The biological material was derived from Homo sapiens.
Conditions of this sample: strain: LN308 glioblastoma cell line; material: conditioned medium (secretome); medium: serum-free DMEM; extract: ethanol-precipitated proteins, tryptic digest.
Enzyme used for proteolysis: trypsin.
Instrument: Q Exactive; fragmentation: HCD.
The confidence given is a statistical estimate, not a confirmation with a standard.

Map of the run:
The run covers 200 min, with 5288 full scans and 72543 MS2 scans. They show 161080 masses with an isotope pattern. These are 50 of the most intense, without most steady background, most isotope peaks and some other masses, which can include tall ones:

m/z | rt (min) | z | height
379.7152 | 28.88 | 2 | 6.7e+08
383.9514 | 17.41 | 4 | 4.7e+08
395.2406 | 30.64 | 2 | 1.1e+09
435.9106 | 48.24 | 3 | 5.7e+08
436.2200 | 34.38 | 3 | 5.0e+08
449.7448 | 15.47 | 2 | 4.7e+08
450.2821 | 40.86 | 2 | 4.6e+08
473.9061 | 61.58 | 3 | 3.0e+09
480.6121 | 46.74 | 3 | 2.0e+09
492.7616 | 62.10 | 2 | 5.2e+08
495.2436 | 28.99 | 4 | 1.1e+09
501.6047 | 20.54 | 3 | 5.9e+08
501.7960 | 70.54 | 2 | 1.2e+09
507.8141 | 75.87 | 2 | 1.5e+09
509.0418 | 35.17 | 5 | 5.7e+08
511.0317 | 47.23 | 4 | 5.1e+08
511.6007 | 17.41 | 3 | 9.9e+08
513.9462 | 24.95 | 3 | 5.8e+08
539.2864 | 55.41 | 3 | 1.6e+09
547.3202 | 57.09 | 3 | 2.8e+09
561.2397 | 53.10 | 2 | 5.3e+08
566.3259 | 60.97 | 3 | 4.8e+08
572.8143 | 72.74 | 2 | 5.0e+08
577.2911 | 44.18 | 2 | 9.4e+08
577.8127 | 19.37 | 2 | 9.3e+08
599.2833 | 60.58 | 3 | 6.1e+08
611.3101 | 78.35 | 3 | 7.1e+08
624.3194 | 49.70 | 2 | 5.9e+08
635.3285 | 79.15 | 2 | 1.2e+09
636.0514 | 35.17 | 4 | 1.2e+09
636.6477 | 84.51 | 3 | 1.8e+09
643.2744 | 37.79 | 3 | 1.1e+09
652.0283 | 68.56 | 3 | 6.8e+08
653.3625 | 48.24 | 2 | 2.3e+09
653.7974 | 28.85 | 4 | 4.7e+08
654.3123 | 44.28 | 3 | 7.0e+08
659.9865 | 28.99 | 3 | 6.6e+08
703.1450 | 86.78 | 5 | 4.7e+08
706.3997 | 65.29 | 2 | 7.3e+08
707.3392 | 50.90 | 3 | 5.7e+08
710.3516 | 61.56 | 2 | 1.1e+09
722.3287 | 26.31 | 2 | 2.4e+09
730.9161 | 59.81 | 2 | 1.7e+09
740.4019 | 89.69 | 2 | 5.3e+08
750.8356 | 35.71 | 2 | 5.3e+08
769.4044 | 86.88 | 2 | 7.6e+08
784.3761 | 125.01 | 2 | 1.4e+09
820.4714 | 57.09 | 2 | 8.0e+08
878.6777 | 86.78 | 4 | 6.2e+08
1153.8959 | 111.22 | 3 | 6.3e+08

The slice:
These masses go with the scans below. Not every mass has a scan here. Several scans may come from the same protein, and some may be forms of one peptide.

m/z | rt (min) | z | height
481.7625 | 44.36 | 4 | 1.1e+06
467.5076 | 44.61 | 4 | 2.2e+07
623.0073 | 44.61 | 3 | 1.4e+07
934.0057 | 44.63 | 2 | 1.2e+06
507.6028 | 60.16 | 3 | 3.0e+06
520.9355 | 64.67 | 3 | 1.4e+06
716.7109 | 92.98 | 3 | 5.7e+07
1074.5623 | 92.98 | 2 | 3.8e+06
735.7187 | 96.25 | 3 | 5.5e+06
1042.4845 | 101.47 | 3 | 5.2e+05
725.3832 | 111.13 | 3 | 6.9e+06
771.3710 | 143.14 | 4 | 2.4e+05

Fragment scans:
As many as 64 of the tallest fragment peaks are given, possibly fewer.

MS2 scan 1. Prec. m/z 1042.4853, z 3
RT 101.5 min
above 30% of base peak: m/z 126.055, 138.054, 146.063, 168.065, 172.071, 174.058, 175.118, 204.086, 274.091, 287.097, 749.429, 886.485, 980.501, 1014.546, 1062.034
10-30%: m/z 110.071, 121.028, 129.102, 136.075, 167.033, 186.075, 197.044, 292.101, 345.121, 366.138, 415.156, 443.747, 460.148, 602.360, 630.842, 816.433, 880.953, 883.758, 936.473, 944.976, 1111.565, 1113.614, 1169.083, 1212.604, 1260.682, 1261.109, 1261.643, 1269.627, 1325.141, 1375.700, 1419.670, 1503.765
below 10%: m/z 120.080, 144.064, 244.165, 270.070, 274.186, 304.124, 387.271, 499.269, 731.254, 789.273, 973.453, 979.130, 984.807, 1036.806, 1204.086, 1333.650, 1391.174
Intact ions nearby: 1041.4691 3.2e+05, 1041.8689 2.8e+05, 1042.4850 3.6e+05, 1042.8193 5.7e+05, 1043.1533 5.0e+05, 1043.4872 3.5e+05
Interpretation: [Delta:H(2)C(2)]-M[Oxidation]NGDQNSDVYAQEKQDFVQHFSQIVR, probability 0.90
From: Farnesyl pyrophosphate synthase (FDPS, P14324)
Fragment ions:
174.058  b1
1062.034  y17^2+
287.097  internal NGD
980.501  y16^2+
172.071  internal NG
886.485  y7
146.063  a1
1014.546  y8
749.429  y6
175.118  y1
602.360  y5
1212.604  y20^2+
1269.627  y21^2+
1111.565  y18^2+
136.075  immonium Y
1169.083  y19^2+
415.156  internal NGDQ
345.121  b3
1260.682  y10
1325.141  y22-NH3^2+
443.747  y7^2+
936.473  y15-NH3^2+
460.148  b4
816.433  y13^2+
880.953  y14^2+
1113.614  y9
630.842  y10^2+
1375.700  y11
1419.670  y24^2+
1261.109  y21-NH3^2+
944.976  y15^2+
110.071  immonium H
1503.765  y12
120.080  immonium F
274.186  y2
1036.806  precursor-NH3^3+
789.273  b7
1333.650  y22^2+
387.271  y3
1204.086  y20-NH3^2+

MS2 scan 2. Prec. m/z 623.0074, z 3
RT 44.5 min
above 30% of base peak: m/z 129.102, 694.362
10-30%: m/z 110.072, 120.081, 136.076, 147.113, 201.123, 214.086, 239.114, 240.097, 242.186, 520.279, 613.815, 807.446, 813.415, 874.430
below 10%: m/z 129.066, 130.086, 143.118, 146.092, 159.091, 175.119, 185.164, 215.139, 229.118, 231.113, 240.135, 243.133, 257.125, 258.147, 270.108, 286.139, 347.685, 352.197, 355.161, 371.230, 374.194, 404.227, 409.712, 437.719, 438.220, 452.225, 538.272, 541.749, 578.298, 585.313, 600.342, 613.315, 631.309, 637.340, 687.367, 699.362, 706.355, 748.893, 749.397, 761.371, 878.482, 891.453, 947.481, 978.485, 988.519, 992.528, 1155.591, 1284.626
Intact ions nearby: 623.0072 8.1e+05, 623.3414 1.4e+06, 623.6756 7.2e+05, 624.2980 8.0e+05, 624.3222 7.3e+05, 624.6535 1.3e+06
Interpretation: LKEVLEYNAIGGKYNR, probability 0.99
From: Farnesyl pyrophosphate synthase (FDPS, P14324)
Fragment ions:
694.362  y6
807.446  y7
813.415  y14^2+
136.076  immonium Y
242.186  b2
699.362  y12^2+
578.298  y10^2+
175.119  y1
371.230  b3
992.528  y9
878.482  y8
1155.591  y10
637.340  y5
452.225  y3
749.397  y13^2+ isotope
585.313  y15^3+
347.685  y6^2+
404.227  y7^2+
748.893  y13^2+
1284.626  y11

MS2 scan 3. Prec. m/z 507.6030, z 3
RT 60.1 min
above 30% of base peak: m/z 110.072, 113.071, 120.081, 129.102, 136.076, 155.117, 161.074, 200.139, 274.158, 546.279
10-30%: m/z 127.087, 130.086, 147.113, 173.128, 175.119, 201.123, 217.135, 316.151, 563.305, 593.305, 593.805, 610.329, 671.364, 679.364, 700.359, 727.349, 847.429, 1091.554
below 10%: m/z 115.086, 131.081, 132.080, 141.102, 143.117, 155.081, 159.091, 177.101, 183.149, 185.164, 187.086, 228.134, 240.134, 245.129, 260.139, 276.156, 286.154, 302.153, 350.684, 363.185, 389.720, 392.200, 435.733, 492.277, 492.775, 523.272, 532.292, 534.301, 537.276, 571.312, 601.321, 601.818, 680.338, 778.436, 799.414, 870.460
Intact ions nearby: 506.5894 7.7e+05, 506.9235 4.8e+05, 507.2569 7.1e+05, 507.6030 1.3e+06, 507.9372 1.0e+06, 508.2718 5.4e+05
Interpretation: [Carbamidomethyl]-MIKPFFHSLSEK, probability 0.55 / M[Carbamidomethyl]IKPFFHSLSEK, probability 0.10 / anything else, probability 0.35
From: Thioredoxin (TXN, P10599), if the peptide is right
Fragment ions (first sequence):
129.102  y1-H2O
274.158  a2
161.074  a1
120.081  immonium F
110.072  immonium H
546.279  y9^2+
147.113  y1
130.086  y1-NH3
1091.554  y9
563.305  y5
610.329  y10^2+
700.359  y6
847.429  y7
363.185  y3
601.818  y10-NH3^2+
302.153  b2
392.200  internal PFF
350.684  y6^2+
601.321  y10-H2O^2+
537.276  y9-H2O^2+
276.156  y2
523.272  b8^2+

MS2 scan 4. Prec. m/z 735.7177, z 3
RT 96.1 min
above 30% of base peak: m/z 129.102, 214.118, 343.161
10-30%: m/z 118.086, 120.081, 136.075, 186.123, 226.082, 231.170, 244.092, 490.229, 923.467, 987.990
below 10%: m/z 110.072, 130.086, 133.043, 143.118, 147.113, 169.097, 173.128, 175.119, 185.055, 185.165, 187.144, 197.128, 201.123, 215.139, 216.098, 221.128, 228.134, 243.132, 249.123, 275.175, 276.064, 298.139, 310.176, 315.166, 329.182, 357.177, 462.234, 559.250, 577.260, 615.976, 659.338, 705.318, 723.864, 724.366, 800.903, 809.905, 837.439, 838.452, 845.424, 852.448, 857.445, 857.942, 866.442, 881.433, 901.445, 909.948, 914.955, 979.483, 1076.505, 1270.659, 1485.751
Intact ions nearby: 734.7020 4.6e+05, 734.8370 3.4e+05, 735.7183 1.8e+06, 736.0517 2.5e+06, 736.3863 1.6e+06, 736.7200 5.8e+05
Interpretation: [Carbamidomethyl]-VGEFSGANKEKLEATINELV, probability 0.75 / anything else, probability 0.25
From: Thioredoxin (TXN, P10599), if the peptide is right
Fragment ions:
129.102  a1
343.161  b3
214.118  b2
231.170  y2
244.092  internal NE
120.081  immonium F
118.086  y1
490.229  b4
226.082  internal NE-H2O
987.990  b18^2+
186.123  a2
923.467  b17^2+
357.177  internal INE
187.144  internal TI-CO
857.942  b16-NH3^2+
809.905  b15^2+
215.139  internal TI
216.098  internal SGA
577.260  b5
243.132  internal LE
979.483  b18-NH3^2+
800.903  b15-H2O^2+
866.442  b16^2+
228.134  internal IN
857.445  b16-H2O^2+
462.234  a4
197.128  internal TI-H2O
1076.505  b10
559.250  b5-H2O
705.318  b7
724.366  b13^2+ isotope
315.166  a3
329.182  internal TIN
659.338  b12^2+
914.955  b17-NH3^2+
723.864  b13^2+

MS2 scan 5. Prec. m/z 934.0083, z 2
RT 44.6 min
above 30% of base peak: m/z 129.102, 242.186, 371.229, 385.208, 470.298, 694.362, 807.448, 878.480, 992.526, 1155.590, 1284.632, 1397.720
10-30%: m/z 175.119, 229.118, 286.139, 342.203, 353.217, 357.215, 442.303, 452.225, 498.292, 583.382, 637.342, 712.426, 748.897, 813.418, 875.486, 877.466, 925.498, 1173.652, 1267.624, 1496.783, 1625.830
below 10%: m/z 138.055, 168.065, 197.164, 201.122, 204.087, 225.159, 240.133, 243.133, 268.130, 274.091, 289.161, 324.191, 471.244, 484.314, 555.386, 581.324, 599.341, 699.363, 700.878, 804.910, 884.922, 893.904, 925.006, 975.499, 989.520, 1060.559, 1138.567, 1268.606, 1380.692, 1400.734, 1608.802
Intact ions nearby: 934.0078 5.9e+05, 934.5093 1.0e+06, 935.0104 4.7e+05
The same neutral mass as scan 2, at another charge and at about the same time. Shared peaks include scan 2's y7, y8, y9, y10, y11, y12^2+, y13^2+ and y14^2+.
Interpretation: LKEVLEYNAIGGKYNR, probability 0.99
From: Farnesyl pyrophosphate synthase (FDPS, P14324)
Fragment ions:
1155.590  y10
1284.632  y11
1397.720  y12
694.362  y6
992.526  y9
371.229  b3
242.186  b2
878.480  y8
470.298  b4
807.448  y7
1496.783  y13
1625.830  y14
813.418  y14^2+
925.498  precursor-NH3^2+
583.382  b5
452.225  y3
712.426  b6
877.466  y15^2+
637.342  y5
175.119  y1
353.217  b3-H2O
229.118  internal EV
342.203  internal EVL
442.303  a4
748.897  y13^2+
875.486  b7
357.215  internal KEV
1173.652  b10
555.386  a5
289.161  y2
1060.559  b9
699.363  y12^2+
925.006  precursor-H2O^2+
201.122  internal EV-CO
243.133  internal LE
804.910  y14-NH3^2+
471.244  internal EVLE
324.191  internal EVL-H2O
975.499  y9-NH3
1138.567  y10-NH3
225.159  b2-NH3
1380.692  y12-NH3
1608.802  y14-NH3

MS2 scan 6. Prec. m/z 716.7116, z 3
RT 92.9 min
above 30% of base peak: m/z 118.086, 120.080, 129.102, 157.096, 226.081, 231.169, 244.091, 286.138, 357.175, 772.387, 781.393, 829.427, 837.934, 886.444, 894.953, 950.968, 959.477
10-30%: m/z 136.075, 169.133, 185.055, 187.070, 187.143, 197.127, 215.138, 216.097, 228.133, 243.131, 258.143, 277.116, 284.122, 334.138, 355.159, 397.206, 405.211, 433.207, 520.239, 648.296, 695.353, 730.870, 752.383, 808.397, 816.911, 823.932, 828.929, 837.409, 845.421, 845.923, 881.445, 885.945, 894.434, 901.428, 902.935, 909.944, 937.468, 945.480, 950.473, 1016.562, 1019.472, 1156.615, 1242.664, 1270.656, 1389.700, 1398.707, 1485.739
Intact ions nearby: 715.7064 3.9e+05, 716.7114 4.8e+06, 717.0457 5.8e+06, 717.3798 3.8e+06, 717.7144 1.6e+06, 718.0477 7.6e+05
Interpretation: VGEFSGANKEKLEATINELV, probability 0.99
From: Thioredoxin (TXN, P10599)
Fragment ions:
118.086  y1
286.138  b3
231.169  y2
959.477  b18^2+
244.091  internal NE
894.953  b17^2+
157.096  b2
226.081  internal NE-H2O
781.393  b15^2+
837.934  b16^2+
950.968  b18-NH3^2+
120.080  immonium F
129.102  a2
829.427  b16-NH3^2+
886.444  b17-NH3^2+
357.175  internal INE
772.387  b15-H2O^2+
405.211  a4
433.207  b4
828.929  b16-H2O^2+
334.138  internal GEF
215.138  internal TI
187.070  internal GE
950.473  b18-H2O^2+
216.097  internal SGA
187.143  internal TI-CO
730.870  b14^2+
885.945  b17-H2O^2+
1019.472  b10
228.133  internal IN
277.116  internal EF
1389.700  b13
197.127  internal TI-H2O
243.131  internal LE
648.296  b7
520.239  b5
695.353  b13^2+
258.143  a3

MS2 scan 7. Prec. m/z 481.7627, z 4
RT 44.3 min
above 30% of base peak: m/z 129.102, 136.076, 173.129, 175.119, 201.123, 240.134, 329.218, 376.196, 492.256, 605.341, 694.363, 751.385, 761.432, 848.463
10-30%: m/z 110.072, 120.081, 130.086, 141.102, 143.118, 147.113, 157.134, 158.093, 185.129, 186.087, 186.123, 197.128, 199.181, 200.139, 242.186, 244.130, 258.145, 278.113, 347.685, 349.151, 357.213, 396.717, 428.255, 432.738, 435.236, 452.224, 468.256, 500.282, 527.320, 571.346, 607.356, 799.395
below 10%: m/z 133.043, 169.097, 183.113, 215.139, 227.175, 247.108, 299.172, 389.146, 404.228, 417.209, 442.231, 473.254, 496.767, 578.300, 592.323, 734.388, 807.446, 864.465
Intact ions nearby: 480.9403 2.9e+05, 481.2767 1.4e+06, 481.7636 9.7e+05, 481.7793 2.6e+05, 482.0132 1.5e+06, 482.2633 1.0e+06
Against scan 5, this peptide measures about 57.02 Da heavier. The peaks in common include scan 5's y1, y3, y6 and y7. Shifted by that mass: scan 5's b3 to 428.255, b4 to 527.320.
Interpretation: [Carbamidomethyl]-LKEVLEYNAIGGKYNR, probability 0.50 / LKEVLEYNAIGGK[Carbamidomethyl]YNR, probability 0.10 / LKE[Carbamidomethyl]VLEYNAIGGKYNR, probability 0.10 / anything else, probability 0.30
From: Farnesyl pyrophosphate synthase (FDPS, P14324), if the peptide is right
Fragment ions (first sequence):
136.076  immonium Y
694.363  y6
175.119  y1
357.213  internal KEV
143.118  a1
452.224  y3
347.685  y6^2+
158.093  y1-NH3
349.151  internal YNA
527.320  b4
141.102  b2-H2O^2+
428.255  b3
807.446  y7
496.767  y9^2+
578.300  y10^2+
404.228  y7^2+
299.172  internal NAI

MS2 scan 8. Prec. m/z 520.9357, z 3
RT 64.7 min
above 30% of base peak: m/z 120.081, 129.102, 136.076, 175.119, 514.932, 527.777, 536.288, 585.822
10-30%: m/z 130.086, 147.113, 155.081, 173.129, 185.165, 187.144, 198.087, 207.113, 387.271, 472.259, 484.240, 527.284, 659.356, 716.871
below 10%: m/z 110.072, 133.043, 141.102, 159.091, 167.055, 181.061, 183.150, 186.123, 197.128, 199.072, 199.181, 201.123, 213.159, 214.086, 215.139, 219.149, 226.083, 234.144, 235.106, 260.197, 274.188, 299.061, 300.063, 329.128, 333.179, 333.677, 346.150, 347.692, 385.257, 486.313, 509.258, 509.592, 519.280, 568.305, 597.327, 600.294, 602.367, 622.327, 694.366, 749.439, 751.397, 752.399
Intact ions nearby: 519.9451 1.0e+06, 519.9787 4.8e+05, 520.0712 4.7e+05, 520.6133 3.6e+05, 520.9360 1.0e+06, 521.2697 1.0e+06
Against scan 1, the neutral mass is about 1564.65 Da lighter. Recurring here: that scan's y1, y2, y3 and y5.
Interpretation: QDFVQH[Carbamidomethyl]FSQIVR, probability 0.75 / anything else, probability 0.25
From: Farnesyl pyrophosphate synthase (FDPS, P14324), if the peptide is right
Fragment ions:
120.081  immonium F
514.932  precursor-H2O^3+
536.288  y8^2+
585.822  y9^2+
527.777  y8-NH3^2+
175.119  y1
207.113  internal FS-CO
659.356  y10^2+
472.259  y7^2+
716.871  y11^2+
527.284  y8-H2O^2+
185.165  internal IV-CO
387.271  y3
226.083  b2-H2O
110.072  immonium H
274.188  y2
602.367  y5
235.106  internal FS
213.159  internal IV

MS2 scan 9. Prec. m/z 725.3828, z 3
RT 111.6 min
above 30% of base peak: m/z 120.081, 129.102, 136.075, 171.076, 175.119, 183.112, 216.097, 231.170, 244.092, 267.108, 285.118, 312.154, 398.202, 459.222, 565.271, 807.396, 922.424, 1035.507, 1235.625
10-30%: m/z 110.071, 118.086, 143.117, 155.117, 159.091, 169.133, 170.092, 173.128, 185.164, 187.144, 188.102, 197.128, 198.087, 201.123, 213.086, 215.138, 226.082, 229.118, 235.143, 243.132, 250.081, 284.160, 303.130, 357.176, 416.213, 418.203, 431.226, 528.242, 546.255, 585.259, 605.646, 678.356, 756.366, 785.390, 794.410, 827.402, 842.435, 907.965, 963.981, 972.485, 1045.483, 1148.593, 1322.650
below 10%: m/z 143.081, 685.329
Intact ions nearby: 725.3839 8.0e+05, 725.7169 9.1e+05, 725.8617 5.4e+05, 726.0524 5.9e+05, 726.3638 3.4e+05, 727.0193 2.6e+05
Interpretation: [Delta:H(2)C(2)]-VGEFSGANKEKLEATINELV, probability 0.40 / anything else, probability 0.60
From: Thioredoxin (TXN, P10599), if the peptide is right
Fragment ions:
312.154  b3
120.081  immonium F
183.112  b2
216.097  internal SGA
231.170  y2
459.222  b4
118.086  y1
972.485  b18^2+
198.087  internal SGA-H2O
431.226  a4
907.965  b17^2+
155.117  a2
546.255  b5
357.176  internal INE
794.410  b15^2+
528.242  b5-H2O
785.390  b15-H2O^2+
842.435  b16-NH3^2+
1045.483  b10
963.981  b18-NH3^2+
284.160  a3

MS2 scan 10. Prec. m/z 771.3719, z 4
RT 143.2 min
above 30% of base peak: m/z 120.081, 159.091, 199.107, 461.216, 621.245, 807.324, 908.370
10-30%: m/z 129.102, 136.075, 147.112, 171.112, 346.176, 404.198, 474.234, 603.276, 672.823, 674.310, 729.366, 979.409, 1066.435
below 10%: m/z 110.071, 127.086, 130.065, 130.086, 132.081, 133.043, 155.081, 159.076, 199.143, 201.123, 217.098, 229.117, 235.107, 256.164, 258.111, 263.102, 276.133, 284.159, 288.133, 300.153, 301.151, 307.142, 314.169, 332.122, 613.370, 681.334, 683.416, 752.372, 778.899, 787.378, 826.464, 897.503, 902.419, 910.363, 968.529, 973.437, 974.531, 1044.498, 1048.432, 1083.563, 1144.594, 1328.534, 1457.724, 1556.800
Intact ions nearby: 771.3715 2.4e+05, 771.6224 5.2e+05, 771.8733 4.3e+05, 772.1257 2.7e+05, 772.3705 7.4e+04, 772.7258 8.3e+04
Interpretation: [Delta:H(2)C(2)]-TAFQEALDAAGDKLVVVDFSATWC[Carbamidomethyl]GPC[Carbamidomethyl]K, probability 0.80 / anything else, probability 0.20
From: Thioredoxin (TXN, P10599), if the peptide is right
Fragment ions:
120.081  immonium F
159.091  immonium W
461.216  y4
199.107  b2
621.245  y5
908.370  y7
807.324  y6
129.102  y1-H2O
171.112  a2
674.310  b6
979.409  y8
603.276  b5
1066.435  y9
404.198  y3
729.366  b14^2+
672.823  b13^2+
346.176  b3
147.112  y1
474.234  b4
235.107  internal FS
778.899  b15^2+
155.081  internal GP
276.133  internal FQ
314.169  internal EAL
1556.800  b15
127.086  internal GP-CO
1328.534  y11
902.419  b8
1457.724  b14
133.043  immonium C(cam)
301.151  internal GDK
1048.432  y9-H2O
130.086  y1-NH3
229.117  internal LD
307.142  y2
1044.498  b10
199.143  internal VV
217.098  internal FS-H2O
288.133  internal TW
300.153  internal ALD
201.123  internal LD-CO
263.102  internal DF
159.076  internal SA

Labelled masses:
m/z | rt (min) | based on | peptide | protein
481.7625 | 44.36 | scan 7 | [Carbamidomethyl]-LKEVLEYNAIGGKYNR (uncertain) | FDPS, if the peptide is right
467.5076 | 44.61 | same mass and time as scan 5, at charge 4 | LKEVLEYNAIGGKYNR | FDPS
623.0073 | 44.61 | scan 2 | LKEVLEYNAIGGKYNR | FDPS
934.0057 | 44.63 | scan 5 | LKEVLEYNAIGGKYNR | FDPS
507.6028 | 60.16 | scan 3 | [Carbamidomethyl]-MIKPFFHSLSEK (uncertain) | TXN, if the peptide is right
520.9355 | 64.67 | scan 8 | QDFVQH[Carbamidomethyl]FSQIVR (uncertain) | FDPS, if the peptide is right
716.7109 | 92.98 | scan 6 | VGEFSGANKEKLEATINELV | TXN
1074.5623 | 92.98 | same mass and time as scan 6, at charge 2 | VGEFSGANKEKLEATINELV | TXN
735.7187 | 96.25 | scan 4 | [Carbamidomethyl]-VGEFSGANKEKLEATINELV (uncertain) | TXN, if the peptide is right
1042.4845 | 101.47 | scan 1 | [Delta:H(2)C(2)]-M[Oxidation]NGDQNSDVYAQEKQDFVQHFSQIVR | FDPS
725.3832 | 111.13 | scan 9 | [Delta:H(2)C(2)]-VGEFSGANKEKLEATINELV (only a guess) | TXN, if the peptide is right
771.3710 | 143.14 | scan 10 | [Delta:H(2)C(2)]-TAFQEALDAAGDKLVVVDFSATWC[Carbamidomethyl]GPC[Carbamidomethyl]K (uncertain) | TXN, if the peptide is right

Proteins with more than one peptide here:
- Scans 1, 2 and 5: 2 peptides of Farnesyl pyrophosphate synthase (FDPS, P14324). These scans cover residues 67-92 and 111-126 of its 419 residues. Scans 7 and 8 may belong here too.